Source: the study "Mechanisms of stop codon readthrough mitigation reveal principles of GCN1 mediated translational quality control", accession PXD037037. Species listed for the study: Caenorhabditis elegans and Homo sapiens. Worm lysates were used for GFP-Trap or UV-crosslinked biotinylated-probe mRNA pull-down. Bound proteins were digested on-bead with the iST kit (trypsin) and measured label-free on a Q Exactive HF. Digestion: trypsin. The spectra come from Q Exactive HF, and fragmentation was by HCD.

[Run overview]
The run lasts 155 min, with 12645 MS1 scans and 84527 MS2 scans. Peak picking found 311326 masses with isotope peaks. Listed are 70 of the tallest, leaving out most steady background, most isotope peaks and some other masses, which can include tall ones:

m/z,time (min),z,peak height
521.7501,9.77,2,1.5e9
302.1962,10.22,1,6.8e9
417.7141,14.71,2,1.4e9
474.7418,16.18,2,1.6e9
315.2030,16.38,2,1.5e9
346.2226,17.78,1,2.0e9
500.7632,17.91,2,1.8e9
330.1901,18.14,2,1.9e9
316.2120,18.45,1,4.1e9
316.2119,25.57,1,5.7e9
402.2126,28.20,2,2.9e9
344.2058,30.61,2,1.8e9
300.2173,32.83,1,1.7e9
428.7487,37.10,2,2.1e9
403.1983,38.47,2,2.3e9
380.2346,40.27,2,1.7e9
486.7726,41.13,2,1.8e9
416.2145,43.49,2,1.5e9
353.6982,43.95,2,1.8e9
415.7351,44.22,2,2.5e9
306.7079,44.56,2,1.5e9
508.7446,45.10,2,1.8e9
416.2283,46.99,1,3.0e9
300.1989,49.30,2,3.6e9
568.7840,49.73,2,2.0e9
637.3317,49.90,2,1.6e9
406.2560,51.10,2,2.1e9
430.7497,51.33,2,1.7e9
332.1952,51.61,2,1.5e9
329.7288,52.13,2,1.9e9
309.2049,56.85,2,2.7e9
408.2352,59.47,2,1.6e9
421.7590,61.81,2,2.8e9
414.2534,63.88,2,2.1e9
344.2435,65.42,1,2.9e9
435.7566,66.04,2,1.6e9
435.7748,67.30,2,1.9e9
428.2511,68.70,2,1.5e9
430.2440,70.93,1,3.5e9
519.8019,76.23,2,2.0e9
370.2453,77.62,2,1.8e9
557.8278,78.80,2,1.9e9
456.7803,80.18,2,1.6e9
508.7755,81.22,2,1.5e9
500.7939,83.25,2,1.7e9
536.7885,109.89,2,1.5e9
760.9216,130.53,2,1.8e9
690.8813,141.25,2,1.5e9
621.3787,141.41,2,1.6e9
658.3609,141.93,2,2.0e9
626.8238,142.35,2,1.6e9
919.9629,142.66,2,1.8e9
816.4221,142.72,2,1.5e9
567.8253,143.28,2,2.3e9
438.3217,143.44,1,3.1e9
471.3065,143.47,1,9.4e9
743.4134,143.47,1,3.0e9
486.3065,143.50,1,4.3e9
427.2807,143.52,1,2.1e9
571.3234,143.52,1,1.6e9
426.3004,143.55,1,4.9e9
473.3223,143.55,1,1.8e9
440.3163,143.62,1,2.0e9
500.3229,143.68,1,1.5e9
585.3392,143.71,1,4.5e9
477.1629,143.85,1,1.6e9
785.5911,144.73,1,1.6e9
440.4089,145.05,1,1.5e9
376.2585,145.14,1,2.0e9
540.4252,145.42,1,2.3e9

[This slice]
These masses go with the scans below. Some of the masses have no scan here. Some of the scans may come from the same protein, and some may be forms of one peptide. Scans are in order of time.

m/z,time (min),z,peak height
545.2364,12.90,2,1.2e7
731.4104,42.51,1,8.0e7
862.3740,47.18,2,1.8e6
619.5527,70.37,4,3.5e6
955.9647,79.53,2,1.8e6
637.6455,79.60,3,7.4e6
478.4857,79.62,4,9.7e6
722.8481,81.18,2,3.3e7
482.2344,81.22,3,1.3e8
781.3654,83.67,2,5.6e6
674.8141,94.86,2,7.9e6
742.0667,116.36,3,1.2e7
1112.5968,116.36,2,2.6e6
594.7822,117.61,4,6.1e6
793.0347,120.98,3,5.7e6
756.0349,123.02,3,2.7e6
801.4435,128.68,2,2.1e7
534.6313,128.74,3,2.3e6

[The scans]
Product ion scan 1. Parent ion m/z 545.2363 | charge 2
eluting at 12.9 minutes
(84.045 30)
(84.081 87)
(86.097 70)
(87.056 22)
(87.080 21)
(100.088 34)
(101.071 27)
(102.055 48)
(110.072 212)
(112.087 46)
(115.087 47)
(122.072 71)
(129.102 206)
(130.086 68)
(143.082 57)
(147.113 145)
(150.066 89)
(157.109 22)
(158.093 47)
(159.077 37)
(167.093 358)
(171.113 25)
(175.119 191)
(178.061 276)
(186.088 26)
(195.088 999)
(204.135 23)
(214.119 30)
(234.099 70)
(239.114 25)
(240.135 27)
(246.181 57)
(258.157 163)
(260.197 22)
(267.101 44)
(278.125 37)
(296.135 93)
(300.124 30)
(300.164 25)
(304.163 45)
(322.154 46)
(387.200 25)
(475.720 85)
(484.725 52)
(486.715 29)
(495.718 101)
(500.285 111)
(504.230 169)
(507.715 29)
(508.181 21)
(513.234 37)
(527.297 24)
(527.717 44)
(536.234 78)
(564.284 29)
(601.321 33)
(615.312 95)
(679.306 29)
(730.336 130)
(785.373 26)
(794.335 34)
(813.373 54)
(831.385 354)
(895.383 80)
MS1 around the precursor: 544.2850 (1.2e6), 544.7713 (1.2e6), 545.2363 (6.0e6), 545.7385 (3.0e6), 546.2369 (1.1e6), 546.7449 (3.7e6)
First choice: GHTDDIEM(ox)R
Estimated confidence: 99%
From: Calponin-homology (CH) domain-containing protein (fln-1, U4PBJ9)
Matched peaks: E-18 immonium at 84.045, L/I immonium at 86.097, E immonium at 102.055, H immonium at 110.072, R-17 immonium at 112.087, y1-18 at 157.109, y1-17 at 158.093, a2 at 167.093, y1 at 175.119, b2 at 195.088, int. HT at 239.114, y2-64 at 258.157, b3-18 at 278.125, b3 at 296.135, y2 at 322.154, y3-64 at 387.200, y4-64 at 500.285, y8-18^2 at 507.715, b5-18 at 508.181, precursor-64^2 at 513.234, precursor-18^2 at 536.234, y4 at 564.284, y5-64 at 615.312, y5 at 679.306, y6-64 at 730.336, y6 at 794.335, y7-64 at 831.385, y7 at 895.383

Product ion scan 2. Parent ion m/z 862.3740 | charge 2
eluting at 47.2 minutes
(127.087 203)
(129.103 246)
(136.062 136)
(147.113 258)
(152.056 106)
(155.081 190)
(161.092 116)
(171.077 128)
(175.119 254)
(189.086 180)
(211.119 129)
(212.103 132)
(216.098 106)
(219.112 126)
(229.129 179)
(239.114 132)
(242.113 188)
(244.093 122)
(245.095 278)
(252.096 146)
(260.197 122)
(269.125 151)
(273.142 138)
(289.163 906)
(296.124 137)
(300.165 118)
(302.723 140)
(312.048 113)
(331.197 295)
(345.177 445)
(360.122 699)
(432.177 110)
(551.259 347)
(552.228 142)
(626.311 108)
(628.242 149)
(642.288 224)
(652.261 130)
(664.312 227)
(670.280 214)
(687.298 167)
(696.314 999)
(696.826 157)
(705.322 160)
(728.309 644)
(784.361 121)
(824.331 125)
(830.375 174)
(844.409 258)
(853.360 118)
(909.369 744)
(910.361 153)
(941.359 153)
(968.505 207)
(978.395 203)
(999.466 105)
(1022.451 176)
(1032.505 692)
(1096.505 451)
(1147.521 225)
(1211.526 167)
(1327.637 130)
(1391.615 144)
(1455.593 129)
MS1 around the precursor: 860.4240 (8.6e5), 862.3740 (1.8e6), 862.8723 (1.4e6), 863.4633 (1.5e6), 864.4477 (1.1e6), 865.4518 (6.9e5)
First choice: GPNPM(ox)DPSQM(diox)TEMLK
Estimated confidence: 45%
Competing matches: GPNPM(ox)DPSQMTEM(diox)LK (40%)
From: ER membrane protein complex subunit 3 (emc-3, Q9U1X6)
Matched peaks (best match): a2 at 127.087, y1-18 at 129.103, y1 at 147.113, b2 at 155.081, b3-17 at 252.096, y2 at 260.197, b3 at 269.125, b6 at 628.242, y12-64^2 at 696.314, y12^2 at 728.309, y6 at 784.361, precursor-64^2 at 830.375, precursor-18^2 at 853.360, y8 at 999.466, y9 at 1096.505, y10 at 1211.526, y12-64 at 1391.615

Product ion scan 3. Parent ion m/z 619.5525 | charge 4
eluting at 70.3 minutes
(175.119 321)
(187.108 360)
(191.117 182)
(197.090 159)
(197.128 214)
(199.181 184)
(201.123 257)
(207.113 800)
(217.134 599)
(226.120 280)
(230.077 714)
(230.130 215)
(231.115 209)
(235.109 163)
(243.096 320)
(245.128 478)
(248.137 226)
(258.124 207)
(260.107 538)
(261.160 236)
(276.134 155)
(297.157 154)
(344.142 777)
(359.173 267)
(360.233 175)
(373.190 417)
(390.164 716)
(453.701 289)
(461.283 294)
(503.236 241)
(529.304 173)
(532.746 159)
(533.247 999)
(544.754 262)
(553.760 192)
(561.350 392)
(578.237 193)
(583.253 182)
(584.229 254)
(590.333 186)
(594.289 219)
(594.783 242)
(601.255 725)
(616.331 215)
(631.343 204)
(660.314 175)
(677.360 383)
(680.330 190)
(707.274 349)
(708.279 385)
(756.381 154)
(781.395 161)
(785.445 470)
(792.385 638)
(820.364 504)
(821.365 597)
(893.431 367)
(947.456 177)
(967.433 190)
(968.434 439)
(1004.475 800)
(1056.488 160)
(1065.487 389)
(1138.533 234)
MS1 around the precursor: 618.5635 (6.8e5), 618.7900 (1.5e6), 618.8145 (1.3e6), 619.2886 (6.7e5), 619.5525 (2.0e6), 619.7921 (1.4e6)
First choice: VPQAIEDHDVTVNYTDSETGKR with an M+1 precursor
Estimated confidence: 90%
From: Translocon-associated protein subunit beta (CELE_K08F4.3, Q21352)
Matched peaks: y1 at 175.119, b2 at 197.128, y3 at 360.233, y4 at 461.283, b9^2 at 503.236, b11-18^2 at 594.289, b11-17^2 at 594.783, y6 at 677.360, y7 at 792.385, y8 at 893.431, y9 at 1056.488

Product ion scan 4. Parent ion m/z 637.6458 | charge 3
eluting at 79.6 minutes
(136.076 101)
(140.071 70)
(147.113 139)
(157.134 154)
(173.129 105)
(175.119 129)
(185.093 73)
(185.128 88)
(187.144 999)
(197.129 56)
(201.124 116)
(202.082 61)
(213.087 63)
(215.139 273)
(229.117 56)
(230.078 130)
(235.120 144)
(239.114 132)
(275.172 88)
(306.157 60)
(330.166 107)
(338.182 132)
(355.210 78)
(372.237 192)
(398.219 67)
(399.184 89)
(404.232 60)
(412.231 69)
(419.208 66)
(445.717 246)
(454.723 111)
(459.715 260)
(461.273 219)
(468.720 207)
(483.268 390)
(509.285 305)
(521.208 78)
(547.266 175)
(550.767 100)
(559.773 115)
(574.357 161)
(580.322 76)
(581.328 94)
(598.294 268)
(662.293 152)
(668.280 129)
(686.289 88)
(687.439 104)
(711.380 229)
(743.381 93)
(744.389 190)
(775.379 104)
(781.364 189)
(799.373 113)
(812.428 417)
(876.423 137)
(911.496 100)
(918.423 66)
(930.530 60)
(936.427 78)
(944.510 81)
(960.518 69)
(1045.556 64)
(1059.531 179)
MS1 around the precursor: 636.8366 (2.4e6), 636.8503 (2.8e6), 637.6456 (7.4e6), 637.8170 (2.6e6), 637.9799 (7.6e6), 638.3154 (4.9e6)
First choice: ETGNHFIHVTLDGAPM(ox)R
Estimated confidence: 99%
From: Calponin-homology (CH) domain-containing protein (fln-1, U4PBJ9)
Matched peaks: y1 at 175.119, b2-18 at 213.087, int. TLD at 330.166, int. HVT at 338.182, y3-64 at 355.210, int. HFI at 398.219, y3 at 419.208, b8-18^2 at 459.715, b8^2 at 468.720, y5-64 at 483.268, b5-18 at 521.208, y5 at 547.266, b10-18^2 at 559.773, y6-64 at 598.294, y6 at 662.293, b6-18 at 668.280, b6 at 686.289, y7-64 at 711.380, y7 at 775.379, b7-18 at 781.364, b7 at 799.373, y8-64 at 812.428, y8 at 876.423, y9-64 at 911.496, b8-18 at 918.423, b8 at 936.427

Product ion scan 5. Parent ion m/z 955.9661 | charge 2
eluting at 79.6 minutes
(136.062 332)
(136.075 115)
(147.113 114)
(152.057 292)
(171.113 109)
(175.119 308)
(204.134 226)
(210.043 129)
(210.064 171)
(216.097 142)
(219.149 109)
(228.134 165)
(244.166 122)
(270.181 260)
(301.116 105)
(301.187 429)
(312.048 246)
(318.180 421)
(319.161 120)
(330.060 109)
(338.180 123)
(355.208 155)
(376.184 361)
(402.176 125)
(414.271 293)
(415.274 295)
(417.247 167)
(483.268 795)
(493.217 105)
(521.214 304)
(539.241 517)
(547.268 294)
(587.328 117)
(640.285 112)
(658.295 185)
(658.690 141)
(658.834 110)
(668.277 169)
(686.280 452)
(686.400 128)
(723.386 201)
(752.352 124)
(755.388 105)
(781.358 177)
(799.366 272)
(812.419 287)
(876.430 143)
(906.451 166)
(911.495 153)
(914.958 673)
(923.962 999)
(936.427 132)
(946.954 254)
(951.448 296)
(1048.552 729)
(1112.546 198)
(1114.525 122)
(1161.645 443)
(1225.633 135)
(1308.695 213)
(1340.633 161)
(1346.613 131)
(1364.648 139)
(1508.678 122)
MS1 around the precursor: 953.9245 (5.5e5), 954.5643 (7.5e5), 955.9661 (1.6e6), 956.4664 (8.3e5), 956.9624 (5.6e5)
Same neutral mass as scan 4, at another charge and at about the same time. Shared peaks include scan 4's b6, b7, b8, y1, y5 and y8.
First choice: ETGNHFIHVTLDGAPM(ox)R
Estimated confidence: 99%
From: Calponin-homology (CH) domain-containing protein (fln-1, U4PBJ9)
Matched peaks: y1 at 175.119, int. HVT at 338.180, y3-64 at 355.208, y3-17 at 402.176, y5-64 at 483.268, b5-18 at 521.214, y5 at 547.268, a6 at 658.295, b6-18 at 668.277, b6 at 686.280, y13-64^2 at 723.386, y13^2 at 755.388, b7-18 at 781.358, b7 at 799.366, y14^2 at 812.419, y8 at 876.430, y9-64 at 911.495, precursor-64^2 at 923.962, b8 at 936.427, precursor-18^2 at 946.954, y10-64 at 1048.552, y10 at 1112.546, y11 at 1225.633, y12-64 at 1308.695, b12 at 1364.648

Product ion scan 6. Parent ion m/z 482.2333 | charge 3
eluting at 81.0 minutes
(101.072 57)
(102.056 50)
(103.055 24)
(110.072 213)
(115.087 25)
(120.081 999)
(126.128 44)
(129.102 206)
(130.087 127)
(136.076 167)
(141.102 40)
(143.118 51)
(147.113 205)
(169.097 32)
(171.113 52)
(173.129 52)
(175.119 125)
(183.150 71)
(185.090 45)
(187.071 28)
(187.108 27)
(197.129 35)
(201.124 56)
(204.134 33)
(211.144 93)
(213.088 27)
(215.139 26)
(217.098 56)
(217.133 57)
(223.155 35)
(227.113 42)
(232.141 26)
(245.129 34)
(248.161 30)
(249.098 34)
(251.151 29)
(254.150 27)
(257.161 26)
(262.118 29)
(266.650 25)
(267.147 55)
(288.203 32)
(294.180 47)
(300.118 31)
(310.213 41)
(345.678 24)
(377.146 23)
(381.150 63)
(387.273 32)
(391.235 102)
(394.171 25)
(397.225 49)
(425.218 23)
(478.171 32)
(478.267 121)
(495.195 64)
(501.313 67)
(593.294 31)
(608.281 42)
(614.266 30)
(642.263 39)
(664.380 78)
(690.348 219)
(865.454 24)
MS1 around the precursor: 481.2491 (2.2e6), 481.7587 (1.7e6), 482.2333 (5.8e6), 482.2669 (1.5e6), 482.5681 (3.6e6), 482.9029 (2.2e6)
First choice: FNDQHIPDSPFK
Estimated confidence: 99%
From: Calponin-homology (CH) domain-containing protein (fln-1, U4PBJ9)
Matched peaks: Q immonium at 101.072, H immonium at 110.072, F immonium at 120.081, y1-18 at 129.102, y1-17 at 130.087, y1 at 147.113, int. IP-28 at 183.150, int. SP at 185.090, int. IP at 211.144, int. PD at 213.088, int. PF-28 at 217.133, int. HI-28 at 223.155, int. PF at 245.129, int. HI at 251.151, b2 at 262.118, y2 at 294.180, int. PDS at 300.118, y6^2 at 345.678, b3 at 377.146, int. DQH at 381.150, y3 at 391.235, y4 at 478.267, int. NDQH at 495.195, y5 at 593.294, a5 at 614.266, b5 at 642.263, y6 at 690.348

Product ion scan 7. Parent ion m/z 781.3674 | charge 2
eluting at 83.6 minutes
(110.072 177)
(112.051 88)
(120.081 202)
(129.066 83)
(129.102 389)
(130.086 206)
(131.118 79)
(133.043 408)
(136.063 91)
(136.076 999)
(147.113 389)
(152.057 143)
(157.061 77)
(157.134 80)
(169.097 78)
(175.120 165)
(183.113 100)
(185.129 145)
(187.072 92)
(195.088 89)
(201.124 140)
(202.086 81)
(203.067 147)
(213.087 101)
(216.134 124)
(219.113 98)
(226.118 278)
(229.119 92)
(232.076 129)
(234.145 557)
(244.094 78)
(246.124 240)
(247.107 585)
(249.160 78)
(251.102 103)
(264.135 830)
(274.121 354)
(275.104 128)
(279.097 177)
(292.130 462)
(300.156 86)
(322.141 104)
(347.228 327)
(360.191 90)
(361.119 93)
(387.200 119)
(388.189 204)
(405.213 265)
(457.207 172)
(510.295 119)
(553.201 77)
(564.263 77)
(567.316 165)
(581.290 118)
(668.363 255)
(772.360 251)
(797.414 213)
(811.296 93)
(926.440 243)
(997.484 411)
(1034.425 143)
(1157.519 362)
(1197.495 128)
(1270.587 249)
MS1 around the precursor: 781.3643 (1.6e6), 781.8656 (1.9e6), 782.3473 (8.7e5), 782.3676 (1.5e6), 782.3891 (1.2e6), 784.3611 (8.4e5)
First choice: QYLC(cam)AEETGYLSK
Estimated confidence: 99%
From: ER membrane protein complex subunit 3 (emc-3, Q9U1X6)
Matched peaks: y1-18 at 129.102, y1-17 at 130.086, C(cam) immonium at 133.043, Y immonium at 136.076, y1 at 147.113, int. LS-18 at 183.113, int. LS at 201.124, y2-18 at 216.134, int. C(cam)A at 232.076, y2 at 234.145, a2 at 264.135, b2-18 at 274.121, b2-17 at 275.104, b2 at 292.130, int. TGY at 322.141, y3 at 347.228, int. C(cam)AE at 361.119, b3-18 at 387.200, b3-17 at 388.189, b3 at 405.213, y4 at 510.295, y5 at 567.316, y6 at 668.363, precursor-18^2 at 772.360, y7 at 797.414, y8 at 926.440, y9 at 997.484, b9-18 at 1034.425, y10 at 1157.519, b10-18 at 1197.495, y11 at 1270.587

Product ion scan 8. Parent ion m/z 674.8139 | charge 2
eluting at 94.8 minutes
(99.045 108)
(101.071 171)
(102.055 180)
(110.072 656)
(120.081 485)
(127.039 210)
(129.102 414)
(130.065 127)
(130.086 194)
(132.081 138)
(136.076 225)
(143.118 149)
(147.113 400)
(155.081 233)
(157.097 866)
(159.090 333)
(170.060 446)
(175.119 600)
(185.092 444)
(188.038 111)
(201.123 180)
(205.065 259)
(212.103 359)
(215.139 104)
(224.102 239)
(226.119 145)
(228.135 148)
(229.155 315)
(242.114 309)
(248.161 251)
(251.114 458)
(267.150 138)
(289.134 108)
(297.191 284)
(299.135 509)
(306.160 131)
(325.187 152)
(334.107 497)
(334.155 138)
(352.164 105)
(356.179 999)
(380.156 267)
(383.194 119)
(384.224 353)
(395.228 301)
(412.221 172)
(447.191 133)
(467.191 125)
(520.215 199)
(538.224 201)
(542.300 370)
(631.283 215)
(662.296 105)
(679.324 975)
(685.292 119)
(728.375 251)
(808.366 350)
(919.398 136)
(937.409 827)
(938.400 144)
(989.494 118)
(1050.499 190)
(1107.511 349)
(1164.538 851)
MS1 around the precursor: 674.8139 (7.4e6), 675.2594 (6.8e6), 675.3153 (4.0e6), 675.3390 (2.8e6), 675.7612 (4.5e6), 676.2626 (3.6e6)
First choice: no peptide assigned

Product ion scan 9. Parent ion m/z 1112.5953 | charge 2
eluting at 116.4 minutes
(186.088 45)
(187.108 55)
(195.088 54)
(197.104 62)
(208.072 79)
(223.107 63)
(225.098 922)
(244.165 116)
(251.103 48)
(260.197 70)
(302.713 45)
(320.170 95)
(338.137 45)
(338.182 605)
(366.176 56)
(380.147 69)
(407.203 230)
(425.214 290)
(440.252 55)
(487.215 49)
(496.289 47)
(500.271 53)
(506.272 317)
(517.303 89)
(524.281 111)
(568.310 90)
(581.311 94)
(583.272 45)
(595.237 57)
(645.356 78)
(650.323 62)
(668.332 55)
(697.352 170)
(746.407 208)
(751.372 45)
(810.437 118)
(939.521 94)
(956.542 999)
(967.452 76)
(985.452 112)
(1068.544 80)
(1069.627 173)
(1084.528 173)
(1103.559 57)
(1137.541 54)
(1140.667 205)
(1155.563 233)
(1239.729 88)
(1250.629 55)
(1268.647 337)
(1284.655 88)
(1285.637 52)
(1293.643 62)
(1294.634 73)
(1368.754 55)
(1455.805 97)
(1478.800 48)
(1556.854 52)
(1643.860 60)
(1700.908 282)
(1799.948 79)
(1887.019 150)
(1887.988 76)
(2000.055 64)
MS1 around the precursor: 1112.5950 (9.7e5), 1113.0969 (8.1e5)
First choice: SHLSVGSTSEVALPITQQELK
Estimated confidence: 99%
From: Calponin-homology (CH) domain-containing protein (fln-1, U4PBJ9)
Matched peaks: int. SV at 187.108, a2 at 197.104, b2 at 225.098, y2 at 260.197, b3-18 at 320.170, b3 at 338.182, b4-18 at 407.203, b4 at 425.214, int. PITQ at 440.252, int. TQQE at 487.215, a5 at 496.289, y4-17 at 500.271, b5-18 at 506.272, y4 at 517.303, b5 at 524.281, int. PITQQ at 568.310, b6 at 581.311, y5 at 645.356, b7-18 at 650.323, b7 at 668.332, int. PITQQE at 697.352, y6 at 746.407, b8-18 at 751.372, y8-17 at 939.521, y8 at 956.542, b10-18 at 967.452, b10 at 985.452, y9 at 1069.627, b11 at 1084.528, b12-18 at 1137.541, y10 at 1140.667, b12 at 1155.563, y11 at 1239.729, b13-18 at 1250.629, b13 at 1268.647, y12 at 1368.754, y13 at 1455.805, b15 at 1478.800, y14 at 1556.854, y16 at 1700.908, y18 at 1887.019

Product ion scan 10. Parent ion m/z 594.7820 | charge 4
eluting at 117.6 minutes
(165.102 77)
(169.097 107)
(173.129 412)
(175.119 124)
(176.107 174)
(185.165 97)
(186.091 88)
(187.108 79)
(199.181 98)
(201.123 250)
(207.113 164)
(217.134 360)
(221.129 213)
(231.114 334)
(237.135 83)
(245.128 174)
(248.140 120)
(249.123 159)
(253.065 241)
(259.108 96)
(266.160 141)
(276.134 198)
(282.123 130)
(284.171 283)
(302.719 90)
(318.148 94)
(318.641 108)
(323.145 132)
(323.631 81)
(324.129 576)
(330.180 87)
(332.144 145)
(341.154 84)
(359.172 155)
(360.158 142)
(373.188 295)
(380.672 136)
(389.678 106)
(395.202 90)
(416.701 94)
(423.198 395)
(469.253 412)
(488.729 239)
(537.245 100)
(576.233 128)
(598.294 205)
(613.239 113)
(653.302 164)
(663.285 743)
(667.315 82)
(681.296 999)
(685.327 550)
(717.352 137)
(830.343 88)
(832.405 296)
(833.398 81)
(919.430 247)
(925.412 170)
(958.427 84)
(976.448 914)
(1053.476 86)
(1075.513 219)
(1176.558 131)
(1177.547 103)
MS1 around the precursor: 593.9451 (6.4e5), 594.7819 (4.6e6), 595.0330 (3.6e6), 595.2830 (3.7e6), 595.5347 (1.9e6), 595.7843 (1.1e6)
First choice: DAHVNGSPFQFTVGSFSEGGAHK
Estimated confidence: 99%
From: Calponin-homology (CH) domain-containing protein (fln-1, U4PBJ9)
Matched peaks: int. TV-28 at 173.129, int. TV at 201.123, int. PF-28 at 217.134, int. FT-28 at 221.129, int. FT-18 at 231.114, int. HV at 237.135, int. PF at 245.128, int. FQ-28 at 248.140, int. FT at 249.123, y2-18 at 266.160, int. FQ at 276.134, y2 at 284.171, int. GGAH at 323.145, b3 at 324.129, b7-18^2 at 332.144, b7^2 at 341.154, y11^3 at 359.172, int. PFQ at 373.188, b8-18^2 at 380.672, b8^2 at 389.678, y4-17 at 395.202, y8^2 at 416.701, b4 at 423.198, y5 at 469.253, y10^2 at 488.729, b5 at 537.245, y6 at 598.294, a7 at 653.302, b7-18 at 663.285, y7-18 at 667.315, b7 at 681.296, y7 at 685.327, y14-18^2 at 717.352, y8 at 832.405, y9 at 919.430, b9 at 925.412, y10-18 at 958.427, y10 at 976.448, b10 at 1053.476, y11 at 1075.513, y12 at 1176.558

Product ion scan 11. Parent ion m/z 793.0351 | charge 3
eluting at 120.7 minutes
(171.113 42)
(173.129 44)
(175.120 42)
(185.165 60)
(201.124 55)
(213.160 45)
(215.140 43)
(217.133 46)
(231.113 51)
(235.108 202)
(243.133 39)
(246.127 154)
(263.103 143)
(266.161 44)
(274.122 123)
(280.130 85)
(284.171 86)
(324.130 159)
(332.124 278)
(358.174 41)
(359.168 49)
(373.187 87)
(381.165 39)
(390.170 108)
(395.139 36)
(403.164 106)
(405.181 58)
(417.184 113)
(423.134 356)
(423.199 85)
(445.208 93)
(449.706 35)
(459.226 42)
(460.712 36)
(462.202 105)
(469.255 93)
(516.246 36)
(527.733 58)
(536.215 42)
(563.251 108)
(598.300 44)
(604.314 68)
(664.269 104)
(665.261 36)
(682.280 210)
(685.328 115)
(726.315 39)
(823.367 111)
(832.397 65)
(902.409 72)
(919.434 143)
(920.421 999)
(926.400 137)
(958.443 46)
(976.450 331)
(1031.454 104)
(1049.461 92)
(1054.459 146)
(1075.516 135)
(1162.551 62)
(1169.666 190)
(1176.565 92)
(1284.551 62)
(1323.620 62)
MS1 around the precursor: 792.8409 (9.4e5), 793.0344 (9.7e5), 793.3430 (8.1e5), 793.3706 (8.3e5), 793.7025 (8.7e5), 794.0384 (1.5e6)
Relative to scan 10, the neutral mass is about 0.98 Da heavier. Recurring here: scan 10's y5, y6, y7, y8, y9, y10, y11 and y12. Shifted by that mass, divided by the ion's charge: that scan's b7 to 682.280, b8^2 to 390.170, b9 to 926.400, b10 to 1054.459.
First choice: DAHVN(deam)GSPFQFTVGSFSEGGAHK
Estimated confidence: 95%
From: Calponin-homology (CH) domain-containing protein (fln-1, U4PBJ9)
Matched peaks: int. TV-28 at 173.129, int. TV at 201.124, int. SF at 235.108, y2-18 at 266.161, y2 at 284.171, b3 at 324.130, int. PFQ at 373.187, b8-18^2 at 381.165, b8^2 at 390.170, b4 at 423.199, y5 at 469.255, b10^2 at 527.733, y6 at 598.300, b7-18 at 664.269, b7 at 682.280, y7 at 685.328, y8 at 832.397, y9-17 at 902.409, y9 at 919.434, b9 at 926.400, y10-18 at 958.443, y10 at 976.450, b10 at 1054.459, y11 at 1075.516, y12 at 1176.565

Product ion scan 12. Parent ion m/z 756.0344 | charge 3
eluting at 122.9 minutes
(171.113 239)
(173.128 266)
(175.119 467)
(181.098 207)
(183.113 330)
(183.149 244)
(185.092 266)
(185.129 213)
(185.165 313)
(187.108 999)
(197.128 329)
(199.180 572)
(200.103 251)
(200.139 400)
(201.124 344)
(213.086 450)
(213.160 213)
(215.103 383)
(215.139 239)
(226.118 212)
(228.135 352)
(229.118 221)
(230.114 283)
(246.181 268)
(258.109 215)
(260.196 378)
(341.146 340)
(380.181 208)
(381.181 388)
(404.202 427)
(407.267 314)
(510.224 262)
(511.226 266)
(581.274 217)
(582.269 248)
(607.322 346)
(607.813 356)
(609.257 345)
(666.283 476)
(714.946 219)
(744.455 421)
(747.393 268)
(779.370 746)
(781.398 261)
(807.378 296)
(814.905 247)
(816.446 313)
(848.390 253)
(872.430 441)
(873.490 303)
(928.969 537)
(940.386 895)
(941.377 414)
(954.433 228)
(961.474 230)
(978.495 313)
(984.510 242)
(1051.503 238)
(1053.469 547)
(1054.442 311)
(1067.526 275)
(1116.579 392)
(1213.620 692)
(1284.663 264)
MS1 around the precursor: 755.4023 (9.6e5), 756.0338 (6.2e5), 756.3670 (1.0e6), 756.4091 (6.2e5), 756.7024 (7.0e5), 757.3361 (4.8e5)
First choice: DVEQHGIC(cam)LPDQESHLFLK with an M+1 precursor
Estimated confidence: 25%
Competing matches: DVEQ(deam)HGIC(cam)LPDQESHLFLK (25%)
From: Calponin-homology (CH) domain-containing protein (fln-1, U4PBJ9), if the peptide is right
Matched peaks (best match): a2 at 187.108, b2 at 215.103, y2 at 260.196, int. PDQ at 341.146, b7-18^2 at 381.181, y3 at 407.267, y10^2 at 607.322, b5 at 609.257, b6 at 666.283, y6 at 744.455, b7 at 779.370, y7 at 873.490, y16^2 at 961.474, y8-17 at 984.510, b18-17^2 at 1051.503, y9 at 1116.579, y10 at 1213.620

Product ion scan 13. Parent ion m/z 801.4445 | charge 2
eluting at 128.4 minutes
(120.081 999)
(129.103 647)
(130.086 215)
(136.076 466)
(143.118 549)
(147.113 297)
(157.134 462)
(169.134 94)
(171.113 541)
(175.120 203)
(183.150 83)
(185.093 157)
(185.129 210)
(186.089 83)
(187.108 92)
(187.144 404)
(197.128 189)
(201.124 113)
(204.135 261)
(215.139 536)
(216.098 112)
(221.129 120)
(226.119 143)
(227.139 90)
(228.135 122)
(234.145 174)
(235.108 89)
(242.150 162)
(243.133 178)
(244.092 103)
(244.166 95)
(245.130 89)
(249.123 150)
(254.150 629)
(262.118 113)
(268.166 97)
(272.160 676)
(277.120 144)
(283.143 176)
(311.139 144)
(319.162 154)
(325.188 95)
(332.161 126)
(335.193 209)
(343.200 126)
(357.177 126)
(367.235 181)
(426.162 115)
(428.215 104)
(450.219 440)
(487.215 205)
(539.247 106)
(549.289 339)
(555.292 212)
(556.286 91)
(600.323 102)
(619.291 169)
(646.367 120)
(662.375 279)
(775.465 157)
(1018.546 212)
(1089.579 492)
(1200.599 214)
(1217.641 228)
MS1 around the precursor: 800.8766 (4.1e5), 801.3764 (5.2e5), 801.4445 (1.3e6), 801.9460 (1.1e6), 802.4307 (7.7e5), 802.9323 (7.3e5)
First choice: GITLQANELLVDTSK
Estimated confidence: 99%
From: Calponin-homology (CH) domain-containing protein (fln-1, U4PBJ9)
Matched peaks: y1-18 at 129.103, y1-17 at 130.086, a2 at 143.118, y1 at 147.113, b2 at 171.113, int. AN at 186.089, int. IT-28 at 187.144, int. IT-18 at 197.128, int. IT at 215.139, int. NE-28 at 216.098, y2 at 234.145, int. LQ at 242.150, int. EL at 243.133, int. NE at 244.092, a3 at 244.166, b3-18 at 254.150, b3 at 272.160, int. TLQ-18 at 325.188, y3 at 335.193, int. TLQ at 343.200, int. NEL at 357.177, b4-18 at 367.235, int. ANEL at 428.215, y4 at 450.219, y5 at 549.289, y11-18^2 at 600.323, y6 at 662.375, y7 at 775.465, y9 at 1018.546, y10 at 1089.579, y11 at 1217.641

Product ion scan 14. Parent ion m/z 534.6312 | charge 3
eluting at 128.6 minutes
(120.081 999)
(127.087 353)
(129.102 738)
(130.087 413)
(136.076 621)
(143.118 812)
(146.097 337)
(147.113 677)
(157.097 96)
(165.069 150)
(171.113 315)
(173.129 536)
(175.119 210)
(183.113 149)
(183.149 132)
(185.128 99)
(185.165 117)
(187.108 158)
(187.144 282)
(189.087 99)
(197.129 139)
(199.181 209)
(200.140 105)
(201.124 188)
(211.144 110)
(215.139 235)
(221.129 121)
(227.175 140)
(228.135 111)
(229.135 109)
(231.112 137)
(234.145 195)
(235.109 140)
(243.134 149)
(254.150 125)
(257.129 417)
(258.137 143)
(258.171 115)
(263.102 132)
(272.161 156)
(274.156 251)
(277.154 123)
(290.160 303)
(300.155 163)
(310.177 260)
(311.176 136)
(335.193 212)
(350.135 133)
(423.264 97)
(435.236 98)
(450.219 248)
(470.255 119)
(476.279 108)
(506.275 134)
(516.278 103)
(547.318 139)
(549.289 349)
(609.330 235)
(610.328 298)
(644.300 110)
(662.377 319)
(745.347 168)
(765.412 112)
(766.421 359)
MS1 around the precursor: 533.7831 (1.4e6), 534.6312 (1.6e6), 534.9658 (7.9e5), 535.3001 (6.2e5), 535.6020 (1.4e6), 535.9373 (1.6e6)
The same neutral mass as scan 13, in a different charge state and at about the same time. Shared peaks include that scan's b2, b3, y1, y2, y3, y4, y5 and y6.
First choice: GITLQANELLVDTSK
Estimated confidence: 99%
From: Calponin-homology (CH) domain-containing protein (fln-1, U4PBJ9)
Matched peaks: y1-18 at 129.102, y1-17 at 130.087, a2 at 143.118, y1 at 147.113, b2 at 171.113, y2 at 234.145, b3-18 at 254.150, b3 at 272.161, y3 at 335.193, y4 at 450.219, y5 at 549.289, y11^2 at 609.330, y6 at 662.377

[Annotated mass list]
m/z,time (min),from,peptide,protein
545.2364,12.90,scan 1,GHTDDIEM(ox)R,fln-1
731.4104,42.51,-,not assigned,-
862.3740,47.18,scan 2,GPNPM(ox)DPSQM(diox)TEMLK (site uncertain),emc-3
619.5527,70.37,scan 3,VPQAIEDHDVTVNYTDSETGKR with an M+1 precursor,Translocon-associated protein subunit beta (Q21352)
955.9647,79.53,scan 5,ETGNHFIHVTLDGAPM(ox)R,fln-1
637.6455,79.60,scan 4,ETGNHFIHVTLDGAPM(ox)R,fln-1
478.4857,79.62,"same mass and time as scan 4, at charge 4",ETGNHFIHVTLDGAPM(ox)R,fln-1
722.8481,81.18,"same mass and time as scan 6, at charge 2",FNDQHIPDSPFK,fln-1
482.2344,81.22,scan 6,FNDQHIPDSPFK,fln-1
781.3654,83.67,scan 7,QYLC(cam)AEETGYLSK,emc-3
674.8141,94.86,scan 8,not assigned,-
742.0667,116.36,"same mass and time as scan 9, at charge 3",SHLSVGSTSEVALPITQQELK,fln-1
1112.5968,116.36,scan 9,SHLSVGSTSEVALPITQQELK,fln-1
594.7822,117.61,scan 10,DAHVNGSPFQFTVGSFSEGGAHK,fln-1
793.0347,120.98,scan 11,DAHVN(deam)GSPFQFTVGSFSEGGAHK,fln-1
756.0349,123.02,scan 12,DVEQHGIC(cam)LPDQESHLFLK with an M+1 precursor (only a guess),"fln-1, if the peptide is right"
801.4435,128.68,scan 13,GITLQANELLVDTSK,fln-1
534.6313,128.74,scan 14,GITLQANELLVDTSK,fln-1

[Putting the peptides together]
- Scans 1, 4, 5, 6, 9, 10, 11, 13 and 14: 6 peptides of Calponin-homology (CH) domain-containing protein (fln-1, U4PBJ9). These scans cover residues 1575-1595, 1674-1688, 1799-1807, 1834-1856, 1927-1938 and 2013-2029 of its 2259 residues. Scan 12 may belong here too.
- Scans 2 and 7: 2 peptides of ER membrane protein complex subunit 3 (emc-3, Q9U1X6). These scans cover residues 76-88 and 96-110 of its 234 residues.